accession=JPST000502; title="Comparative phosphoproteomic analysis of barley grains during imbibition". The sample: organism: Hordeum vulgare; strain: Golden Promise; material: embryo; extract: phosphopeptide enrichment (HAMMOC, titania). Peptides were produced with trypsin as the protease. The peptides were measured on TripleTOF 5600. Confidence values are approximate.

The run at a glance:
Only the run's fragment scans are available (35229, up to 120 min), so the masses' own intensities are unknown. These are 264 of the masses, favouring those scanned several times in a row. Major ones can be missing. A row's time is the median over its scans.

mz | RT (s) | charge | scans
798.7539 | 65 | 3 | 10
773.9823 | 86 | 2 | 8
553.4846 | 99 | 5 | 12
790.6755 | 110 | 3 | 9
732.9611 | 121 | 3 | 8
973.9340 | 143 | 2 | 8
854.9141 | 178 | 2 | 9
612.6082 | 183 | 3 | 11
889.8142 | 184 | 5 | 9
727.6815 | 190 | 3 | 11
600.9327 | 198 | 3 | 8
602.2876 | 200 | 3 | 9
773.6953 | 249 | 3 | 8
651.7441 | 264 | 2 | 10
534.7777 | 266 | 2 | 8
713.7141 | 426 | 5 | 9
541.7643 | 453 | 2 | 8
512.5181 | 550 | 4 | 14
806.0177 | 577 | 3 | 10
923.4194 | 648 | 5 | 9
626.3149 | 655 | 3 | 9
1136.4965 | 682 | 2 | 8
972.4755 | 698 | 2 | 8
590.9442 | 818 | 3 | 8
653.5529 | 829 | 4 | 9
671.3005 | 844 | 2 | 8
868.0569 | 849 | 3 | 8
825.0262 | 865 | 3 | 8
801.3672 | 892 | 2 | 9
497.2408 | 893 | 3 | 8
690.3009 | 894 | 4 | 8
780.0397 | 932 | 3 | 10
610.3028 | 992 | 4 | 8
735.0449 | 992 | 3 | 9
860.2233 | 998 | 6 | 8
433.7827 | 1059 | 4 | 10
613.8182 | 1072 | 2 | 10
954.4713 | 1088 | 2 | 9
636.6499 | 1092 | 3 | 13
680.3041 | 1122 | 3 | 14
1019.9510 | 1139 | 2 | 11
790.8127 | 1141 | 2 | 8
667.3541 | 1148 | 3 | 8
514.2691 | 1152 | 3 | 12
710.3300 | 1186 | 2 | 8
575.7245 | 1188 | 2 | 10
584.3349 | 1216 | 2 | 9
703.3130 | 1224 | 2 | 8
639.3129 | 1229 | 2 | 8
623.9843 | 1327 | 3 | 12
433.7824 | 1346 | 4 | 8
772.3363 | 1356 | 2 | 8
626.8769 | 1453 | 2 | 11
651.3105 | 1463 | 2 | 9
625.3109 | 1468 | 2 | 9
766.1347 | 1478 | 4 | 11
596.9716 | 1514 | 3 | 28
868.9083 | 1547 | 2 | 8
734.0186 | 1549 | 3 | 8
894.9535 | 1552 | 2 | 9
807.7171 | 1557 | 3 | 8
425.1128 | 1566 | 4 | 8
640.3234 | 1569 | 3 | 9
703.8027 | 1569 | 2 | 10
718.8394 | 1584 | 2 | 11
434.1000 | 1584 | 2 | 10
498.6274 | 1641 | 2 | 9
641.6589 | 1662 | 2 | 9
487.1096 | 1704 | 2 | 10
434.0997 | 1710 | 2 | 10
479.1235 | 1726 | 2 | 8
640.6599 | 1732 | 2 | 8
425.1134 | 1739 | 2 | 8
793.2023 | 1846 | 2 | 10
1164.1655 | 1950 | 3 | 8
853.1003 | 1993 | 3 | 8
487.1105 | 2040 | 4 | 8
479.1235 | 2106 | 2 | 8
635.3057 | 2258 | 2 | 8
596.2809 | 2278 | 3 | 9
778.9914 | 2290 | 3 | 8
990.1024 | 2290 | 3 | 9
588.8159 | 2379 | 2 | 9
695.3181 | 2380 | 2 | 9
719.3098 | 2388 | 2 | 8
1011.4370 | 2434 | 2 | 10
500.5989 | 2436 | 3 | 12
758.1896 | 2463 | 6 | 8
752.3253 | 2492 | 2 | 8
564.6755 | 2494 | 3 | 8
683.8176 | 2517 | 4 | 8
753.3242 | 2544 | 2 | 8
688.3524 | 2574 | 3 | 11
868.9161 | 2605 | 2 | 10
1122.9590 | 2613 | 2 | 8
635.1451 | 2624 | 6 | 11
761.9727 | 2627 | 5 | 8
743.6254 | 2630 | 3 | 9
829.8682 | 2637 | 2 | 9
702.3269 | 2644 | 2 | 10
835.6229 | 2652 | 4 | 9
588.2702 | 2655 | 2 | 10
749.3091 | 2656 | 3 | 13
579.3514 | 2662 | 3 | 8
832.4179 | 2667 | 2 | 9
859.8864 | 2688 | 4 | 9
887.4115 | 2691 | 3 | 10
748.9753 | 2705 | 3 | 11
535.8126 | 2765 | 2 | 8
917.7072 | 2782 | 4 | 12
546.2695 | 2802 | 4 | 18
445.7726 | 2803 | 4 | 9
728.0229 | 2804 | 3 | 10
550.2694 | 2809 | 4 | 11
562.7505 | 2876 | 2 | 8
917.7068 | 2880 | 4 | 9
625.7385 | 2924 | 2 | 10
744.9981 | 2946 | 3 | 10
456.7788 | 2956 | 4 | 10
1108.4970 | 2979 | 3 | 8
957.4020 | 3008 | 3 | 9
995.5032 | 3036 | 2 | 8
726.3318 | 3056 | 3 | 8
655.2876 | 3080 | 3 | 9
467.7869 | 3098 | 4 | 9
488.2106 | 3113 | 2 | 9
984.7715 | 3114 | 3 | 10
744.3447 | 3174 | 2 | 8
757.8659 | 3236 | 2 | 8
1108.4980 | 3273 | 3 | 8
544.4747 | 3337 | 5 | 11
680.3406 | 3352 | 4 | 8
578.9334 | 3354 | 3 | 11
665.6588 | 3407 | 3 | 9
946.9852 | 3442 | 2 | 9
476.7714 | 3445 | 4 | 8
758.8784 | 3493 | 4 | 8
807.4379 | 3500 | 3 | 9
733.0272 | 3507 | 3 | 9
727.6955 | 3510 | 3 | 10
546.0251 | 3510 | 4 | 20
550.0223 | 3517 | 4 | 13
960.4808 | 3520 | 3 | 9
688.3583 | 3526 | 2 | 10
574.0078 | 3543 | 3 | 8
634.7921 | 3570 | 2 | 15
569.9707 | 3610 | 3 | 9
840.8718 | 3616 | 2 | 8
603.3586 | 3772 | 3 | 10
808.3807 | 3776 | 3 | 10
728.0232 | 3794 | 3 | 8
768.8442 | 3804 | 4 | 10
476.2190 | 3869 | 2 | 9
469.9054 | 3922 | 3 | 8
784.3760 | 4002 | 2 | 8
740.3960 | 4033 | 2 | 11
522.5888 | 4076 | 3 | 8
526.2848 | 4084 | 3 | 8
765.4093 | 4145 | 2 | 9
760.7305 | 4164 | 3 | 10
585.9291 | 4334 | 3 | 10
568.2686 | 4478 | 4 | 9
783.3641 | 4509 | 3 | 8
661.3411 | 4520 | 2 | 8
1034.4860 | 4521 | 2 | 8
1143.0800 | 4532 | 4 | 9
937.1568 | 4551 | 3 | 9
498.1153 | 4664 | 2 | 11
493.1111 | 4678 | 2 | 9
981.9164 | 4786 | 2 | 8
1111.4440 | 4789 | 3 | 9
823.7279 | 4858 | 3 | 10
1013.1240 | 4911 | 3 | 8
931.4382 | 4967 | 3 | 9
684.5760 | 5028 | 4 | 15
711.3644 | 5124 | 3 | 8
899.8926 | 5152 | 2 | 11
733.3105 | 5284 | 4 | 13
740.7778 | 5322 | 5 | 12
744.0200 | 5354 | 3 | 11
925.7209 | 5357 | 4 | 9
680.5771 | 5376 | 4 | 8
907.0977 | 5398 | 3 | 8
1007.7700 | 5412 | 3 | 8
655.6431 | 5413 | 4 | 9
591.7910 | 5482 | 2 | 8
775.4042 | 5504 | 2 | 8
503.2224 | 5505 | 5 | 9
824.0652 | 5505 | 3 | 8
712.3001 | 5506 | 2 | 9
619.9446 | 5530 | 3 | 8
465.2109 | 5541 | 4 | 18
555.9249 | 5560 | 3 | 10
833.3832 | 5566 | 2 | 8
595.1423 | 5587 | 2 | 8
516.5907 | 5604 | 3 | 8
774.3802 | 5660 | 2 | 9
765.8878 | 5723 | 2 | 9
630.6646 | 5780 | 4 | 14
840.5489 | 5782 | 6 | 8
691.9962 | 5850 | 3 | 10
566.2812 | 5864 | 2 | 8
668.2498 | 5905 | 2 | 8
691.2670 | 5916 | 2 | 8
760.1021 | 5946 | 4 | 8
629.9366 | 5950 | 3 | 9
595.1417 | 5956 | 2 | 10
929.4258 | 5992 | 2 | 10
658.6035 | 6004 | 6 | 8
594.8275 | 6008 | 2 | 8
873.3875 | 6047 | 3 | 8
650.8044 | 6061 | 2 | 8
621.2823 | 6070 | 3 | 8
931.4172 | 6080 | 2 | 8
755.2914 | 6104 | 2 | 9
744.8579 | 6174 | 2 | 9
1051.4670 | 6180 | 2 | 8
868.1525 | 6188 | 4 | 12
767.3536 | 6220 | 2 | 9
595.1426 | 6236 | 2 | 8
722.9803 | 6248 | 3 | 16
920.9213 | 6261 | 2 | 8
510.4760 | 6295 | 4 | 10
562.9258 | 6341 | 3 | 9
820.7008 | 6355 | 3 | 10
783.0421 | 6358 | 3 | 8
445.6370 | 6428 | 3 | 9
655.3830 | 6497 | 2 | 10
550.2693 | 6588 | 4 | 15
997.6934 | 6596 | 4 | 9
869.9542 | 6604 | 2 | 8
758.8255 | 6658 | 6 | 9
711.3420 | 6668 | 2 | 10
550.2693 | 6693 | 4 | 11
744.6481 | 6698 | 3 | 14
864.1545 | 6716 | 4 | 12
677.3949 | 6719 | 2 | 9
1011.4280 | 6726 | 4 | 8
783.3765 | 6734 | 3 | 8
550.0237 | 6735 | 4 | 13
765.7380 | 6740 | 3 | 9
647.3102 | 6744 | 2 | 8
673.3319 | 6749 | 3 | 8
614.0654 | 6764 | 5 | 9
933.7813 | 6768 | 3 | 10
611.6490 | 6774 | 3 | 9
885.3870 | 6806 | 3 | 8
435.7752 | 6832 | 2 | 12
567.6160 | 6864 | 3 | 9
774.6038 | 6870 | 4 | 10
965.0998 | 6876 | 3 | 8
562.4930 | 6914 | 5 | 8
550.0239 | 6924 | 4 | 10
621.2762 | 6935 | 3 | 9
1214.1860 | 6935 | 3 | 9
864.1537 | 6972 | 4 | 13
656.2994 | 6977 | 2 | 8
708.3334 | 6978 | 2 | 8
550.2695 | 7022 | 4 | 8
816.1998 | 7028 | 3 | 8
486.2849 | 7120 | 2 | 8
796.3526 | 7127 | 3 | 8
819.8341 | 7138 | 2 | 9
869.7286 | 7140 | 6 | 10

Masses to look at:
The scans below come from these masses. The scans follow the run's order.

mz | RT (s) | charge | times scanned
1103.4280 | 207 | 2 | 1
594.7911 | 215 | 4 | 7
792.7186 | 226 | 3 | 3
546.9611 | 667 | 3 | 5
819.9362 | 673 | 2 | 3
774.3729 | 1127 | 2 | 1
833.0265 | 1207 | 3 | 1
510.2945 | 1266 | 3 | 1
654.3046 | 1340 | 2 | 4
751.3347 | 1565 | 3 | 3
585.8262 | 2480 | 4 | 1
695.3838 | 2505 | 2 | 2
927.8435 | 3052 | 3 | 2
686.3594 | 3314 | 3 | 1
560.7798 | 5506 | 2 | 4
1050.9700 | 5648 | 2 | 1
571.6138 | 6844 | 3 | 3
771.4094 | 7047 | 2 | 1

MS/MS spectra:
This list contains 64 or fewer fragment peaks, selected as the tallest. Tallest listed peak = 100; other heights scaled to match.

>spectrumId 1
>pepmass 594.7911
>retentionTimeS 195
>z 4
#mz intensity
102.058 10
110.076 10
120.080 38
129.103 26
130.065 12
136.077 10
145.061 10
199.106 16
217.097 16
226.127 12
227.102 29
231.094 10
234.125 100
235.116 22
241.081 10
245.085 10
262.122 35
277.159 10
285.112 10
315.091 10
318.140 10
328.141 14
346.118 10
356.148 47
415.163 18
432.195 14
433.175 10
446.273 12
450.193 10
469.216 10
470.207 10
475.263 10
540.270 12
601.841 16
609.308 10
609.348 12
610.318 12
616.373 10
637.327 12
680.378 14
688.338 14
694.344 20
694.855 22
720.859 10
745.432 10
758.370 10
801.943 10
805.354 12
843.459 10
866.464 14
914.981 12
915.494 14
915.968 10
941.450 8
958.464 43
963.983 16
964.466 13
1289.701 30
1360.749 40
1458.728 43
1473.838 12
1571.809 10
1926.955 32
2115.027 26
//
Assignment: NFSTPEEIASGTS(ph)GRPRSFKK [35%] or NFSTPEEIASGT(ph)SGRPRSFKK [30%] or NFSTPEEIASGTSGRPRS(ph)FKK [20%]
The peaks do not settle the modification site.
Assigned peaks, taking the likeliest candidate: 120.080 F immonium | 129.103 y1-H2O | 145.061 internal SG | 227.102 internal PE | 234.125 a2 | 262.122 b2 | 356.148 internal PEE | 432.195 b4-H2O | 433.175 b4-NH3 | 450.193 b4 | 540.270 internal PEEIA | 601.841 y11-H3PO4^2+ | 694.344 y12^2+ | 720.859 y13-H2O^2+ | 745.432 y6-NH3 | 801.943 y15-H3PO4^2+ | 866.464 y16-H3PO4^2+ | 914.981 y17-H3PO4^2+ | 963.983 y17^2+ | 1289.701 y12-H3PO4 | 1360.749 y13-H3PO4 | 1458.728 y13 | 1473.838 y14-H3PO4 | 1571.809 y14 | 1926.955 y17 | 2115.027 y19

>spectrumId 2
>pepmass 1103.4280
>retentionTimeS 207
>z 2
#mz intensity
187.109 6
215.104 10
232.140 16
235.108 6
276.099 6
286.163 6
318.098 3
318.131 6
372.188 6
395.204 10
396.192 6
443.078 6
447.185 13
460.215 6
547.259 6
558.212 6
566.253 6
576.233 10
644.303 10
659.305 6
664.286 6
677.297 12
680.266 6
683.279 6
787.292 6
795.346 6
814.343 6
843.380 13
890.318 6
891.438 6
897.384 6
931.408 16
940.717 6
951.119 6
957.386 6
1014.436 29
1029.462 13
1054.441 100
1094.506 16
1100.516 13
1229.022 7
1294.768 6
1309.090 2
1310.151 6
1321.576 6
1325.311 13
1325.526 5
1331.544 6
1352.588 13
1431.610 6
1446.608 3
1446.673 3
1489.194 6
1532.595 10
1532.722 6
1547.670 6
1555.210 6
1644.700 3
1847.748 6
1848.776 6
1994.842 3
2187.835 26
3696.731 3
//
Assignment: PYGEET(ph)QGSYGGGYGGGNYGR [50%] or PYGEETQGS(ph)YGGGYGGGNYGR [35%]
The peaks do not settle the modification site.
Assigned peaks, taking the likeliest candidate: 232.140 y2 | 395.204 y3 | 447.185 b4 | 558.212 b5-H2O | 576.233 b5 | 843.380 y8 | 1014.436 y11 | 1054.441 prec-H3PO4^2+ | 1321.576 y14 | 1431.610 y15-H2O | 1847.748 y19-H3PO4

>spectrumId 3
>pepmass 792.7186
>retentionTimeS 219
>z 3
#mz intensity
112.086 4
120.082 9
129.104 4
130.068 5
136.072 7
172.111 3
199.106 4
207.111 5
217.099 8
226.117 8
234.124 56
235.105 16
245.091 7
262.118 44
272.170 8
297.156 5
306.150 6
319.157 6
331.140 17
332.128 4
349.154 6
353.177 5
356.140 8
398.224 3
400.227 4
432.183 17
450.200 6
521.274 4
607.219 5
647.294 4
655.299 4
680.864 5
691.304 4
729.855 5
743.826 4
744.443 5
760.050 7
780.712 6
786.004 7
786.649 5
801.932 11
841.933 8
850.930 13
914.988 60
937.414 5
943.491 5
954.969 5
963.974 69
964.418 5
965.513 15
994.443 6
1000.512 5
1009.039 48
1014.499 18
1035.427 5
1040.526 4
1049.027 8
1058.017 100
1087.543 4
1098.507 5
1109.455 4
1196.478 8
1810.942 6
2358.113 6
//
Assignment: NFSTPEEIASGTSGRPRS(ph)FKK [65%] or NFSTPEEIASGTS(ph)GRPRSFKK [10%] or NFSTPEEIAS(ph)GTSGRPRSFKK [5%] or NFSTPEEIASGT(ph)SGRPRSFKK [5%]
The peaks do not settle the modification site.
Assigned peaks, taking the likeliest candidate: 112.086 R-NH3 immonium | 120.082 F immonium | 129.104 y1-H2O | 199.106 internal TP | 234.124 a2 | 245.091 b2-NH3 | 262.118 b2 | 331.140 b3-H2O | 332.128 b3-NH3 | 349.154 b3 | 432.183 b4-H2O | 450.200 b4 | 729.855 y13^2+ | 744.443 y6-H3PO4 | 760.050 prec-H3PO4^3+ | 801.932 y15-H3PO4^2+ | 841.933 y15-H2O^2+ | 850.930 y15^2+ | 914.988 y17-H3PO4^2+ | 954.969 y17-H2O^2+ | 963.974 y17^2+ | 965.513 y18-H3PO4^2+ | 1009.039 y19-H3PO4^2+ | 1014.499 y18^2+ | 1058.017 y19^2+

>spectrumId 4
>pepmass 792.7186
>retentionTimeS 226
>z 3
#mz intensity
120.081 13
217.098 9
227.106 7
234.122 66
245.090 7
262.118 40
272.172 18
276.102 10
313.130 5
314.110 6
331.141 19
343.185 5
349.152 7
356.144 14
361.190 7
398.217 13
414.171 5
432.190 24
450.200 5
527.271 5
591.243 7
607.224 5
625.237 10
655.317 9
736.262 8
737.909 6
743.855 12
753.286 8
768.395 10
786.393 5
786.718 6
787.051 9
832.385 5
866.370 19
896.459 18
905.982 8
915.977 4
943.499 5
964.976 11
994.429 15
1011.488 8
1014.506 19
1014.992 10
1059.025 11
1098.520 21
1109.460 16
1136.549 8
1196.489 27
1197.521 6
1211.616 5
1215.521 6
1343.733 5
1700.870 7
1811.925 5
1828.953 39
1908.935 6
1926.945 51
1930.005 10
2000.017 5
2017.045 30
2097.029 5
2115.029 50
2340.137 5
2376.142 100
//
Assignment: NFSTPEEIASGTSGRPRS(ph)FKK [35%] or NFSTPEEIASGTS(ph)GRPRSFKK [25%] or NFSTPEEIAS(ph)GTSGRPRSFKK [15%] or NFSTPEEIASGT(ph)SGRPRSFKK [10%]
The peaks do not settle the modification site.
Assigned peaks, taking the likeliest candidate: 120.081 F immonium | 234.122 a2 | 245.090 b2-NH3 | 262.118 b2 | 331.141 b3-H2O | 349.152 b3 | 356.144 internal PEE | 398.217 internal SGRP | 432.190 b4-H2O | 450.200 b4 | 786.718 prec-H2O^3+ | 787.051 prec-NH3^3+ | 1014.506 y18^2+ | 1700.870 y15 | 1828.953 y17-H3PO4 | 1908.935 y17-H2O | 1926.945 y17 | 1930.005 y18-H3PO4 | 2017.045 y19-H3PO4 | 2097.029 y19-H2O | 2115.029 y19 | 2376.142 prec

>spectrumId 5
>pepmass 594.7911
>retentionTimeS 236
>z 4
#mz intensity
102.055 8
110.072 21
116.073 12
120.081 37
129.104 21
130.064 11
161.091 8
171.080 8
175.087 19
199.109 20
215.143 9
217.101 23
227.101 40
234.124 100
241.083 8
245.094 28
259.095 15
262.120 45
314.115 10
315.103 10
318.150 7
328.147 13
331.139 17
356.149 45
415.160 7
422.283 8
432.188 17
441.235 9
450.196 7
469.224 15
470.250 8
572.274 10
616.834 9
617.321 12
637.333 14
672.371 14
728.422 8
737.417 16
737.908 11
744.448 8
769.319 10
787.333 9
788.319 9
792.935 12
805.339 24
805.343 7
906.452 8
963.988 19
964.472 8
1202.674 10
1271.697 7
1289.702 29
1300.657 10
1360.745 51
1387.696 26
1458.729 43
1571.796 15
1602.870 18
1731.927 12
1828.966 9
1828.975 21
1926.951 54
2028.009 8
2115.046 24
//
Assignment: NFSTPEEIASGTSGRPRS(ph)FKK [70%] or NFSTPEEIASGTS(ph)GRPRSFKK [15%] or NFSTPEEIASGT(ph)SGRPRSFKK [10%]
The peaks do not settle the modification site.
Assigned peaks, taking the likeliest candidate: 102.055 E immonium | 120.081 F immonium | 129.104 y1-H2O | 199.109 internal TP | 234.124 a2 | 241.083 internal EE-H2O | 245.094 b2-NH3 | 259.095 internal EE | 262.120 b2 | 331.139 b3-H2O | 356.149 internal PEE | 422.283 y3 | 432.188 b4-H2O | 450.196 b4 | 737.417 y14-H3PO4^2+ | 744.448 y6-H3PO4 | 787.333 b7-H2O | 788.319 b7-NH3 | 805.339 b7 | 906.452 y16-H2O^2+ | 963.988 y17^2+ | 1202.674 y11-H3PO4 | 1289.702 y12-H3PO4 | 1300.657 y11 | 1360.745 y13-H3PO4 | 1387.696 y12 | 1458.729 y13 | 1571.796 y14 | 1602.870 y15-H3PO4 | 1731.927 y16-H3PO4 | 1828.966 y17-H3PO4 | 1926.951 y17 | 2028.009 y18 | 2115.046 y19

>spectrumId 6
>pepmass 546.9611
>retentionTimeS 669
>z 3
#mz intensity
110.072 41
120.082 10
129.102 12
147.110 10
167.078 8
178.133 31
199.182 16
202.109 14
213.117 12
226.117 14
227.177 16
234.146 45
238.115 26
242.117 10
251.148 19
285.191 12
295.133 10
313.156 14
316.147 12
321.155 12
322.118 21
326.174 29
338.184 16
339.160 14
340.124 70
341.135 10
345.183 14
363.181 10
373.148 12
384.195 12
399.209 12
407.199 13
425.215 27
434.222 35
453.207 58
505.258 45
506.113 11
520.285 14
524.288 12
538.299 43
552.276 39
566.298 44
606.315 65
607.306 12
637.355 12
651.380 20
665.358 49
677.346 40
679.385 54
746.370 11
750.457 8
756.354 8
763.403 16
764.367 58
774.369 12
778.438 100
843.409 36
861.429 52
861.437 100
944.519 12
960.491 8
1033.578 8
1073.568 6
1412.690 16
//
Assignment: LLDSHLVPSATAAESK [99%]
Assigned peaks: 110.072 H immonium | 129.102 y1-H2O | 199.182 a2 | 227.177 b2 | 234.146 y2 | 251.148 internal HL | 316.147 internal LDS | 338.184 internal SHL | 340.124 internal DSH | 345.183 y3-H2O | 363.181 y3 | 434.222 y4 | 453.207 internal LDSH | 505.258 y5 | 538.299 a5 | 566.298 b5 | 606.315 y6 | 651.380 a6 | 677.346 y7 | 679.385 b6 | 746.370 y8-H2O | 763.403 y15^2+ | 764.367 y8 | 778.438 b7 | 843.409 y9-H2O | 861.429 y9 | 944.519 b9-H2O | 960.491 y10 | 1033.578 b10 | 1073.568 y11 | 1412.690 y14

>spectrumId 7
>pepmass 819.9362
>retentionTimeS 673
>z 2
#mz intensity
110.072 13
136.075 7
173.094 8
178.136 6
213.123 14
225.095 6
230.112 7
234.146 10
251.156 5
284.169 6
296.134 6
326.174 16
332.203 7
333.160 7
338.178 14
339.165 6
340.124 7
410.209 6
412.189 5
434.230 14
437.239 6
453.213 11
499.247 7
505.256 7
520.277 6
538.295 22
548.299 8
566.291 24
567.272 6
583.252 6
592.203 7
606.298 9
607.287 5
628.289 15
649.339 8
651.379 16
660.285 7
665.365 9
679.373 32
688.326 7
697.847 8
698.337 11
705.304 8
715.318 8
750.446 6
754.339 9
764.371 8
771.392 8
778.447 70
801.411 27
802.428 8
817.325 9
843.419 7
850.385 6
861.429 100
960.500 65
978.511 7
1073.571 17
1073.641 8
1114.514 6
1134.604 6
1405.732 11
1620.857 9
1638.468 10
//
The same neutral mass as scan 6, at another charge and at about the same time. The peaks in common include scan 6's b7, y2, y4, y5, y8, y9, y10 and y11.
Assignment: LLDSHLVPSATAAESK [99%]
Assigned peaks: 110.072 H immonium | 234.146 y2 | 338.178 internal SHL | 340.124 internal DSH | 434.230 y4 | 499.247 internal PSATAA | 505.256 y5 | 538.295 a5 | 566.291 b5 | 606.298 y6 | 649.339 y13^2+ | 651.379 a6 | 679.373 b6 | 697.847 y14-H2O^2+ | 698.337 y14-NH3^2+ | 750.446 a7 | 764.371 y8 | 778.447 b7 | 843.419 y9-H2O | 861.429 y9 | 960.500 y10 | 1073.571 y11 | 1134.604 b11 | 1405.732 b14

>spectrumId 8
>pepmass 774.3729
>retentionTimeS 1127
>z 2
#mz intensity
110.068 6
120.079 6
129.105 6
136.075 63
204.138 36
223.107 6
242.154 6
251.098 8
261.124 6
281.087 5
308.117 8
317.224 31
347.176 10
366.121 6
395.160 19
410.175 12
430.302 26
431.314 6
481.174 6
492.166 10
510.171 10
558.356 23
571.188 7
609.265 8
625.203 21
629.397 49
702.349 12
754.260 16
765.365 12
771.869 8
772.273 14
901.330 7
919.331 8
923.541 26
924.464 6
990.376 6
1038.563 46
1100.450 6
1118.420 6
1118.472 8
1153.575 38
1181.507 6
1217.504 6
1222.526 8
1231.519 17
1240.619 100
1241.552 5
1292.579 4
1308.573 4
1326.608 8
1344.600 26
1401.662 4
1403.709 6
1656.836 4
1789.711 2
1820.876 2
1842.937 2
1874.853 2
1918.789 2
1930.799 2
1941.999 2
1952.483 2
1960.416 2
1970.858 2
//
Assignment: SGYSDDFFAQILGK [99%]
Assigned peaks: 120.079 F immonium | 136.075 Y immonium | 204.138 y2 | 317.224 y3 | 395.160 b4 | 430.302 y4 | 492.166 b5-H2O | 558.356 y5 | 625.203 b6 | 629.397 y6 | 702.349 y12^2+ | 754.260 b7-H2O | 765.365 prec-H2O^2+ | 772.273 b7 | 901.330 b8-H2O | 919.331 b8 | 923.541 y8 | 990.376 b9 | 1038.563 y9 | 1100.450 b10-H2O | 1153.575 y10 | 1231.519 b11 | 1240.619 y11 | 1326.608 b12-H2O | 1344.600 b12 | 1403.709 y12

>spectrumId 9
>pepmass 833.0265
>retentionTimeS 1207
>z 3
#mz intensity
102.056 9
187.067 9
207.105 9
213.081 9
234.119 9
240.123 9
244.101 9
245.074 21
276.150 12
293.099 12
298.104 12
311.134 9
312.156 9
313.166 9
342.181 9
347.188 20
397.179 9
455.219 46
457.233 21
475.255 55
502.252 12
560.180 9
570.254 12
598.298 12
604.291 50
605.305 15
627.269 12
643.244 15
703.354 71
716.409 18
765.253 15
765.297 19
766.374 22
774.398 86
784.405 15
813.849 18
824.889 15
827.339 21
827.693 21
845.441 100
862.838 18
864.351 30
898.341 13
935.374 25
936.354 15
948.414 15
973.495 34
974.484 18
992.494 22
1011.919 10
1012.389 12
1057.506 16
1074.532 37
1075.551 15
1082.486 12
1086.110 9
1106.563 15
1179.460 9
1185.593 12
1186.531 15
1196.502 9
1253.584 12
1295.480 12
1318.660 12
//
Assignment: KADS(ph)APDVADEDETQAAVEQAEK [99%]
Assigned peaks: 102.056 E immonium | 276.150 y2 | 312.156 internal PDV | 347.188 y3 | 455.219 b5-H3PO4 | 457.233 y4-H2O | 475.255 y4 | 604.291 y5 | 703.354 y6 | 766.374 b8-H3PO4 | 774.398 y7 | 827.339 prec-NH3^3+ | 845.441 y8 | 864.351 b8 | 935.374 b9 | 973.495 y9 | 1011.919 b19^2+ | 1057.506 y10-NH3 | 1074.532 y10 | 1179.460 b11 | 1185.593 y11-H2O | 1196.502 b12-H3PO4

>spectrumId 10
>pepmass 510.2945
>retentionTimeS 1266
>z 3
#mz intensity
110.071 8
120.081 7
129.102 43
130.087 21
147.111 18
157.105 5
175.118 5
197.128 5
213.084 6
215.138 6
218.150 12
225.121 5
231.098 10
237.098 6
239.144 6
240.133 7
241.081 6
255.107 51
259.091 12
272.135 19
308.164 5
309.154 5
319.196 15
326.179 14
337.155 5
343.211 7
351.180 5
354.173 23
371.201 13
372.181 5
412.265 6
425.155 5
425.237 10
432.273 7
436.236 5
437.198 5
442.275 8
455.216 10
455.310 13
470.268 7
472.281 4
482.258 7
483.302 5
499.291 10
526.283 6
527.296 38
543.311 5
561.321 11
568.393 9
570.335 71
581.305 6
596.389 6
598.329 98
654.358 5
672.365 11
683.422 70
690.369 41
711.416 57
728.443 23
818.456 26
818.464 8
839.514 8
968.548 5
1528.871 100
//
Assignment: DRVVGAIKEELTAK [99%]
Assigned peaks: 129.102 y1-H2O | 130.087 y1-NH3 | 147.111 y1 | 197.128 internal LT-H2O | 215.138 internal LT | 218.150 y2 | 231.098 internal EE-CO | 241.081 internal EE-H2O | 255.107 b2-NH3 | 259.091 internal EE | 272.135 b2 | 319.196 y3 | 343.211 a3 | 354.173 b3-NH3 | 371.201 b3 | 412.265 internal RVVG | 442.275 a4 | 470.268 b4 | 527.296 b5 | 543.311 y5-H2O | 561.321 y5 | 570.335 a6 | 581.305 b6-NH3 | 598.329 b6 | 672.365 y6-H2O | 683.422 a7 | 690.369 y6 | 711.416 b7 | 818.464 y7 | 839.514 b8 | 968.548 b9 | 1528.871 prec

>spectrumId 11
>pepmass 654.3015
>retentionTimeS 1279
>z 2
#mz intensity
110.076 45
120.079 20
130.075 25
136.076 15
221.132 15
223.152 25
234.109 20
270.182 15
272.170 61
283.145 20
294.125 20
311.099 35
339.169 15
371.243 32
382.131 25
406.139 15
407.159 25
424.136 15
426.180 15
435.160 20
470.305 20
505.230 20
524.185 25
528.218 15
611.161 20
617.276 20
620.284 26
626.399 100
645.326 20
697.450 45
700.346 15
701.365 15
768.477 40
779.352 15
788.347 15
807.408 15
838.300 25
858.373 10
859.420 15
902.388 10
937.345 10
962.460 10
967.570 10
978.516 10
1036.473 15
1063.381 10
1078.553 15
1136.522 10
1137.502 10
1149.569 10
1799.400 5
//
Assignment: (ac)-ASS(ph)GDAAGVVVPR [60%] or (ac)-AS(ph)SGDAAGVVVPR [40%]
The peaks do not settle the modification site.
Assigned peaks, taking the likeliest candidate: 272.170 y2 | 371.243 y3 | 470.305 y4 | 611.161 b6 | 626.399 y6 | 768.477 y8 | 838.300 b9

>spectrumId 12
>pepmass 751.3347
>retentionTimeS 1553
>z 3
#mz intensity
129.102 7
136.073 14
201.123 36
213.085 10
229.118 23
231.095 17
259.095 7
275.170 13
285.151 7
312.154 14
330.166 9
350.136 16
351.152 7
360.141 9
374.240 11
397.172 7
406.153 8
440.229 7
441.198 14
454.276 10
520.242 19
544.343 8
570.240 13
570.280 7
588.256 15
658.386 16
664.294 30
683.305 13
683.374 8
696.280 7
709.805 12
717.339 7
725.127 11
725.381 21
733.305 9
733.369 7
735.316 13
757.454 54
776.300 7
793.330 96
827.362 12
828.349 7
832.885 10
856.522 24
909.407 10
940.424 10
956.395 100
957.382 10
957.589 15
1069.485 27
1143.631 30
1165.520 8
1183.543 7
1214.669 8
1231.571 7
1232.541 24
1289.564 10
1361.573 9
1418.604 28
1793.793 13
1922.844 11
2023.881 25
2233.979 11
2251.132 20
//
Assignment: DLTEEFVGEYIYPC(gsh)LR [85%]
Assigned peaks: 136.073 Y immonium | 201.123 a2 | 229.118 b2 | 312.154 b3-H2O | 330.166 b3 | 350.136 internal GEY | 360.141 internal TEE | 397.172 y4^2+ | 441.198 b4-H2O | 570.240 b5-H2O | 588.256 b5 | 696.280 y3 | 709.805 y9^2+ | 735.316 b6 | 776.300 y4-NH3 | 793.330 y4 | 832.885 y11^2+ | 956.395 y5 | 1069.485 y6 | 1165.520 b10-H2O | 1232.541 y7 | 1361.573 y8 | 1418.604 y9 | 1793.793 y12 | 1922.844 y13 | 2023.881 y14

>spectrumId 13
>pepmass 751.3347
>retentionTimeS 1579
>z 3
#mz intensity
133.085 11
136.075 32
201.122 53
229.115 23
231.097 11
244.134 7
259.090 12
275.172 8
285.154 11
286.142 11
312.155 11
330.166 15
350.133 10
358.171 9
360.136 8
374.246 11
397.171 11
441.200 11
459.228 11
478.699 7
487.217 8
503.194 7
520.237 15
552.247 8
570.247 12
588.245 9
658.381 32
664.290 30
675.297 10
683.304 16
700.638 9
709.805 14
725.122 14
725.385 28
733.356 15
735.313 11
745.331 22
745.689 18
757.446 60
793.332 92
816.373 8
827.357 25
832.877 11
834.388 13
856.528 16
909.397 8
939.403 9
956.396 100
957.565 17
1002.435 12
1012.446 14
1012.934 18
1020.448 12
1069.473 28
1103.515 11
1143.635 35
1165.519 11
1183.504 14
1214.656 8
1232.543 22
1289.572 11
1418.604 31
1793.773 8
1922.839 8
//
Same precursor as scan 12 and at about the same time. The peaks in common include scan 12's y5, y6, y7, y9, y9^2+, y11^2+, y12 and y13.
Assignment: DLTEEFVGEYIYPC(gsh)LR [85%]
Assigned peaks: 136.075 Y immonium | 201.122 a2 | 229.115 b2 | 231.097 internal TE | 259.090 internal EE | 312.155 b3-H2O | 330.166 b3 | 350.133 internal GEY | 360.136 internal TEE | 397.171 y4^2+ | 441.200 b4-H2O | 478.699 y5^2+ | 570.247 b5-H2O | 588.245 b5 | 675.297 y14^3+ | 709.805 y9^2+ | 735.313 b6 | 745.331 prec-H2O^3+ | 793.332 y4 | 816.373 b7-H2O | 832.877 y11^2+ | 834.388 b7 | 956.396 y5 | 1002.435 b9-H2O | 1012.446 y14^2+ | 1020.448 b9 | 1069.473 y6 | 1165.519 b10-H2O | 1183.504 b10 | 1232.543 y7 | 1418.604 y9 | 1793.773 y12 | 1922.839 y13

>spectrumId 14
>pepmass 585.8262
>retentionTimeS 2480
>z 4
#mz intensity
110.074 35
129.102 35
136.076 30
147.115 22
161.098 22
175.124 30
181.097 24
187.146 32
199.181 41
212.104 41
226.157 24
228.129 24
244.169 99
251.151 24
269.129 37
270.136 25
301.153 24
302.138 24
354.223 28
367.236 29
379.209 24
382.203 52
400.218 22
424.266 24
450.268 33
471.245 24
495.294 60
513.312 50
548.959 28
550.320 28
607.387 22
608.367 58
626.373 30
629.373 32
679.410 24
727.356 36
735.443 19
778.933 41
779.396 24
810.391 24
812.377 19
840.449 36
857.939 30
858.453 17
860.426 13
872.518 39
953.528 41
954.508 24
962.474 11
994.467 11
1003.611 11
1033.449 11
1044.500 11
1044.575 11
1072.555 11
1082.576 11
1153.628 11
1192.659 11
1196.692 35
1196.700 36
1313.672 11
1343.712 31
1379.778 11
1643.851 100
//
Assignment: LLGGATIASGGVM(ox)PNIHQHLLPK [99%]
Assigned peaks: 110.074 H immonium | 129.102 y1-H2O | 147.115 y1 | 199.181 a2 | 226.157 y2-H2O | 244.169 y2 | 301.153 internal SGGV | 379.209 internal IHQ | 495.294 b6-H2O | 513.312 b6 | 550.320 y9^2+ | 607.387 y5 | 608.367 b7-H2O | 679.410 b8-H2O | 735.443 y6 | 778.933 y14^2+ | 858.453 b18-H2O^2+ | 872.518 y7 | 1196.692 y10 | 1343.712 y11 | 1643.851 y15

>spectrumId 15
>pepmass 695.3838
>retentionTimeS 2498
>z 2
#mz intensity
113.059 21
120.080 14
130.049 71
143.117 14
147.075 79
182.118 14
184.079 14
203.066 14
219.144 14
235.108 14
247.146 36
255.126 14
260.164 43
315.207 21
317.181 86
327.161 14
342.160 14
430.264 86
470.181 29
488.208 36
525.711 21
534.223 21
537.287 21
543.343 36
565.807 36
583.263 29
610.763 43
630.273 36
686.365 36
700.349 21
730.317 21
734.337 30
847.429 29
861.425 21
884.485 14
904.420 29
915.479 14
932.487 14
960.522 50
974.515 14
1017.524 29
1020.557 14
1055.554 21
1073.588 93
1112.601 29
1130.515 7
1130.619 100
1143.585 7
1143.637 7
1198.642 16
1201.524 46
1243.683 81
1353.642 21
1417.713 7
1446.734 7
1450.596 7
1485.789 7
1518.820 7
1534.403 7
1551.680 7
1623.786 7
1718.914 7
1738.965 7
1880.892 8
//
Assignment: VFLDSGDLLLGLQ [99%]
Assigned peaks: 120.080 F immonium | 130.049 y1-NH3 | 147.075 y1 | 203.066 internal DS | 247.146 b2 | 260.164 y2 | 317.181 y3 | 430.264 y4 | 543.343 y5 | 734.337 b7 | 847.429 b8 | 960.522 b9 | 1073.588 b10 | 1112.601 b11-H2O | 1130.619 b11 | 1143.637 y11 | 1243.683 b12

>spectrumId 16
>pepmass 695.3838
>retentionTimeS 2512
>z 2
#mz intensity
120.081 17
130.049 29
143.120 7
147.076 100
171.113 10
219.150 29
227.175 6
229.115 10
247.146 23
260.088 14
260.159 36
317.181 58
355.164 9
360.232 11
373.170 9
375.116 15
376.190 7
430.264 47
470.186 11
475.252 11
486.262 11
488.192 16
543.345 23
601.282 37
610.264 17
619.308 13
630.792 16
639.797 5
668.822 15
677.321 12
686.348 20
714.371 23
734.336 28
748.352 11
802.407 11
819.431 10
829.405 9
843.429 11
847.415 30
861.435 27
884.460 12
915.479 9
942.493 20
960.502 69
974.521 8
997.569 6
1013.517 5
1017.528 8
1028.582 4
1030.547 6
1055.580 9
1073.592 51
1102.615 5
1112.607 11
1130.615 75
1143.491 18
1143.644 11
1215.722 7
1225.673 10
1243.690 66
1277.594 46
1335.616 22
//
Same precursor as scan 15 and at about the same time. The peaks in common include that scan's b11, b12, y1, y2, y3, y4, y5 and y11.
Assignment: VFLDSGDLLLGLQ [99%]
Assigned peaks: 120.081 F immonium | 130.049 y1-NH3 | 147.076 y1 | 171.113 internal LG | 219.150 a2 | 227.175 internal LL | 247.146 b2 | 260.088 internal DSG | 260.159 y2 | 317.181 y3 | 360.232 b3 | 373.170 internal LDSG | 375.116 internal DSGD | 430.264 y4 | 475.252 b4 | 543.345 y5 | 619.308 b6 | 734.336 b7 | 829.405 b8-H2O | 847.415 b8 | 942.493 b9-H2O | 960.502 b9 | 1013.517 y10-NH3 | 1030.547 y10 | 1055.580 b10-H2O | 1073.592 b10 | 1102.615 a11 | 1112.607 b11-H2O | 1130.615 b11 | 1143.644 y11 | 1225.673 b12-H2O | 1243.690 b12

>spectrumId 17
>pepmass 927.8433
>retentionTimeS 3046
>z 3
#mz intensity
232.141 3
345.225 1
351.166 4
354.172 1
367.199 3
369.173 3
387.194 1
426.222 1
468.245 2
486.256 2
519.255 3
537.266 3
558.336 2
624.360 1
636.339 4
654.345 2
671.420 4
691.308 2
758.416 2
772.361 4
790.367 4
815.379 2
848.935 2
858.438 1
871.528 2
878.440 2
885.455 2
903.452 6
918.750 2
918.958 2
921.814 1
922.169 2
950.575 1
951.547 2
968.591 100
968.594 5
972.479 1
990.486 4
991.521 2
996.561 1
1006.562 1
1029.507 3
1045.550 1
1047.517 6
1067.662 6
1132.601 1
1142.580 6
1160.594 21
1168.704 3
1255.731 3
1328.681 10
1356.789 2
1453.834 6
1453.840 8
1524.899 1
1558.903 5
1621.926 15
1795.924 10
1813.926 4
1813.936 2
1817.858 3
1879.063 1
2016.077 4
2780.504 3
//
Assignment: FATQQDVLSGLPAPTSTVPSLLNVLGR [99%]
Assigned peaks: 232.141 y2 | 345.225 y3 | 367.199 internal PAPT | 486.256 internal PTSTV | 558.336 y5 | 671.420 y6 | 691.308 b6 | 772.361 b7-H2O | 790.367 b7 | 871.528 y8 | 885.455 b8-H2O | 903.452 b8 | 922.169 prec-NH3^3+ | 950.575 y9-H2O | 951.547 y9-NH3 | 968.591 y9 | 972.479 b9-H2O | 990.486 b9 | 996.561 y20^2+ | 1029.507 b10-H2O | 1047.517 b10 | 1067.662 y10 | 1132.601 a11 | 1142.580 b11-H2O | 1160.594 b11 | 1168.704 y11 | 1255.731 y12 | 1328.681 b13 | 1356.789 y13 | 1453.840 y14 | 1524.899 y15 | 1621.926 y16 | 1795.924 b18-H2O | 1813.936 b18 | 1879.063 y19

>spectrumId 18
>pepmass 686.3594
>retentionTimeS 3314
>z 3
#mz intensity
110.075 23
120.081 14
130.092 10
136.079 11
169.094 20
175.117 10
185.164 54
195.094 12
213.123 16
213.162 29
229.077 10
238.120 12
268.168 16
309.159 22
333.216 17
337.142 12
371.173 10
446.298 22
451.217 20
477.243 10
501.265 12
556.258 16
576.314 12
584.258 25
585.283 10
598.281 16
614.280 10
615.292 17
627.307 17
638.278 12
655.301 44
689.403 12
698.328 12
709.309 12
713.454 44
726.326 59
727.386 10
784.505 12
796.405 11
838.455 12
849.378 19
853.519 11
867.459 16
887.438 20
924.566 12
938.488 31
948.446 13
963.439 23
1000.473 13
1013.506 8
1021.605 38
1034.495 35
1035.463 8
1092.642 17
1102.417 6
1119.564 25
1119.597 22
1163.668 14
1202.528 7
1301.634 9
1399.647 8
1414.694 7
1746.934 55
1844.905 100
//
Assignment: LVAGFNGHAAPAS(ph)APAVLSVK [99%]
Assigned peaks: 120.081 F immonium | 185.164 a2 | 213.162 b2 | 268.168 internal PAV | 333.216 y3 | 446.298 y4 | 713.454 y7 | 784.505 y8 | 796.405 b8 | 838.455 y18-H3PO4^2+ | 853.519 y9-H3PO4 | 867.459 b9 | 887.438 y18^2+ | 924.566 y10-H3PO4 | 938.488 b10 | 1021.605 y11-H3PO4 | 1092.642 y12-H3PO4 | 1119.597 y11 | 1163.668 y13-H3PO4 | 1746.934 y19-H3PO4 | 1844.905 y19

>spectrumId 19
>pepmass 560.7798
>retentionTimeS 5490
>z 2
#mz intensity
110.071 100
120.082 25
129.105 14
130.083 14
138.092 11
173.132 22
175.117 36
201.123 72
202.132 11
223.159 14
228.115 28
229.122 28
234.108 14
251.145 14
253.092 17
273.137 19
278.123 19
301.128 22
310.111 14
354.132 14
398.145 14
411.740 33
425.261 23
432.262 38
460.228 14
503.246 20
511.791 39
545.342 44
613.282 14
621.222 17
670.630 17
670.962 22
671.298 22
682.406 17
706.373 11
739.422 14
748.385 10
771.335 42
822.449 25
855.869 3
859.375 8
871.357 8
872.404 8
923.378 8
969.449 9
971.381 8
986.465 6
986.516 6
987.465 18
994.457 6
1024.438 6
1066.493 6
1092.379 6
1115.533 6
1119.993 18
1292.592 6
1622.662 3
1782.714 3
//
Assignment: TVT(ph)GHLGISR [99%]
Assigned peaks: 110.071 H immonium | 173.132 a2 | 175.117 y1 | 201.123 b2 | 411.740 y8-H3PO4^2+ | 432.262 y4 | 511.791 prec-H3PO4^2+ | 545.342 y5 | 671.298 b6-H2O | 682.406 y6 | 739.422 y7 | 822.449 y8-H3PO4

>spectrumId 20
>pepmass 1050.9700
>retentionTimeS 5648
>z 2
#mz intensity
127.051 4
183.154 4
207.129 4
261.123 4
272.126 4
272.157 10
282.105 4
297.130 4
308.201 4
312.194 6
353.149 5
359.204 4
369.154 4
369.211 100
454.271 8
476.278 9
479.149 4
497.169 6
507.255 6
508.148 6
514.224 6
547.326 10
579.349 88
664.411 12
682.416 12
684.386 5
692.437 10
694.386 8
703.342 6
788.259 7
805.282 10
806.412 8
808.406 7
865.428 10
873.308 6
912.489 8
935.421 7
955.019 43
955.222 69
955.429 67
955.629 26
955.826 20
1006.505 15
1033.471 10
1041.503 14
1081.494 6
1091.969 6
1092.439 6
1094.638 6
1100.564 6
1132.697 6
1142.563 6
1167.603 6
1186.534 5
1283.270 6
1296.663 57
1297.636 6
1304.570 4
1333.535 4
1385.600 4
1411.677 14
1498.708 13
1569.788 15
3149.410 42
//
Assignment: QNDSSASDPSAEAFFASTLR [90%]
Assigned peaks: 476.278 y4 | 547.326 y5 | 694.386 y6 | 788.259 b8-NH3 | 805.282 b8 | 912.489 y8 | 1296.663 y12 | 1411.677 y13 | 1498.708 y14

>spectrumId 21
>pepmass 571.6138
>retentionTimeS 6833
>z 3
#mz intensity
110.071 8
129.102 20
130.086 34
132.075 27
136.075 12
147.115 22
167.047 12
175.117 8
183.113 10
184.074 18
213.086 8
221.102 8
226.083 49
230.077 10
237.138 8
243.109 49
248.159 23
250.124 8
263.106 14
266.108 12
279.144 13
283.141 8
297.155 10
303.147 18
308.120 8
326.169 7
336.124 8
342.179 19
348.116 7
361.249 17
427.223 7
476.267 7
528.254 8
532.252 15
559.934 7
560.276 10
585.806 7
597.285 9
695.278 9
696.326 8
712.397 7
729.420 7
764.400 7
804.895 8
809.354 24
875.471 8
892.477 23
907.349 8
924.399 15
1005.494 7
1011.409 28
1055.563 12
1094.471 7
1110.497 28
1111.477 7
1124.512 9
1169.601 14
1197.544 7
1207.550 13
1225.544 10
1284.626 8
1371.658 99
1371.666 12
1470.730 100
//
Assignment: NQVSDNYYRPDLTK [99%]
Assigned peaks: 129.102 y1-H2O | 130.086 y1-NH3 | 136.075 Y immonium | 147.115 y1 | 213.086 internal PD | 226.083 b2-NH3 | 230.077 internal DN | 243.109 b2 | 248.159 y2 | 342.179 b3 | 361.249 y3 | 427.223 internal PDLT | 476.267 y4 | 532.252 internal YRPD | 712.397 y6-NH3 | 729.420 y6 | 875.471 y7-NH3 | 892.477 y7 | 1055.563 y8 | 1169.601 y9 | 1284.626 y10 | 1371.658 y11 | 1470.730 y12

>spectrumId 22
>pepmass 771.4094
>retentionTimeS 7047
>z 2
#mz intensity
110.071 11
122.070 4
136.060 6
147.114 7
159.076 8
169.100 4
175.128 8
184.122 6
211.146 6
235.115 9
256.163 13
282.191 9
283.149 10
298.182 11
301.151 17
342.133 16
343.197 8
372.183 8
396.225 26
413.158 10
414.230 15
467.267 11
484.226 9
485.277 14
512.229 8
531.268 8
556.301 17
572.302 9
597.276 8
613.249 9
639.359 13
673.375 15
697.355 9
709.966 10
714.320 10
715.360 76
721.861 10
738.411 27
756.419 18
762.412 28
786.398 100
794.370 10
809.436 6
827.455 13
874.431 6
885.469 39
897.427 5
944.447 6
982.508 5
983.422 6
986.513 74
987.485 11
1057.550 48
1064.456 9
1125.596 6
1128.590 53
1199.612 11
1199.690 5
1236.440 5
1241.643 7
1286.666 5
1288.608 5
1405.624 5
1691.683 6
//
Assignment: LAASAAATVAPEDVAGK [99%]
Assigned peaks: 147.114 y1 | 159.076 internal AS | 256.163 b3 | 301.151 internal AASA | 343.197 b4 | 396.225 b5-H2O | 414.230 b5 | 467.267 b6-H2O | 485.277 b6 | 556.301 b7 | 639.359 b8-H2O | 697.355 y7-H2O | 715.360 y7 | 738.411 b9-H2O | 756.419 b9 | 762.412 prec-H2O^2+ | 786.398 y8 | 809.436 b10-H2O | 827.455 b10 | 885.469 y9 | 986.513 y10 | 1057.550 y11 | 1128.590 y12 | 1199.612 y13 | 1286.666 y14

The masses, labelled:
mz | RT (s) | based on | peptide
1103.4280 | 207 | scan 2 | PYGEET(ph)QGSYGGGYGGGNYGR (site uncertain)
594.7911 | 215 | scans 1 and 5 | NFSTPEEIASGTSGRPRS(ph)FKK (site uncertain)
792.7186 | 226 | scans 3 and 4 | NFSTPEEIASGTSGRPRS(ph)FKK (site uncertain)
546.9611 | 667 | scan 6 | LLDSHLVPSATAAESK
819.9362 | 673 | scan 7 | LLDSHLVPSATAAESK
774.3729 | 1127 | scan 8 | SGYSDDFFAQILGK
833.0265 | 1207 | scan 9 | KADS(ph)APDVADEDETQAAVEQAEK
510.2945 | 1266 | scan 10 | DRVVGAIKEELTAK
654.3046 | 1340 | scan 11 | (ac)-ASS(ph)GDAAGVVVPR (site uncertain)
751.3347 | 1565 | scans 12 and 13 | DLTEEFVGEYIYPC(gsh)LR
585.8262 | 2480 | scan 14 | LLGGATIASGGVM(ox)PNIHQHLLPK
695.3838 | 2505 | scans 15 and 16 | VFLDSGDLLLGLQ
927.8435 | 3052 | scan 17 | FATQQDVLSGLPAPTSTVPSLLNVLGR
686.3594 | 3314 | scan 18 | LVAGFNGHAAPAS(ph)APAVLSVK
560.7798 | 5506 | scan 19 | TVT(ph)GHLGISR
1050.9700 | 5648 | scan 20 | QNDSSASDPSAEAFFASTLR
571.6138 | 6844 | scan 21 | NQVSDNYYRPDLTK
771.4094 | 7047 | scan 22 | LAASAAATVAPEDVAGK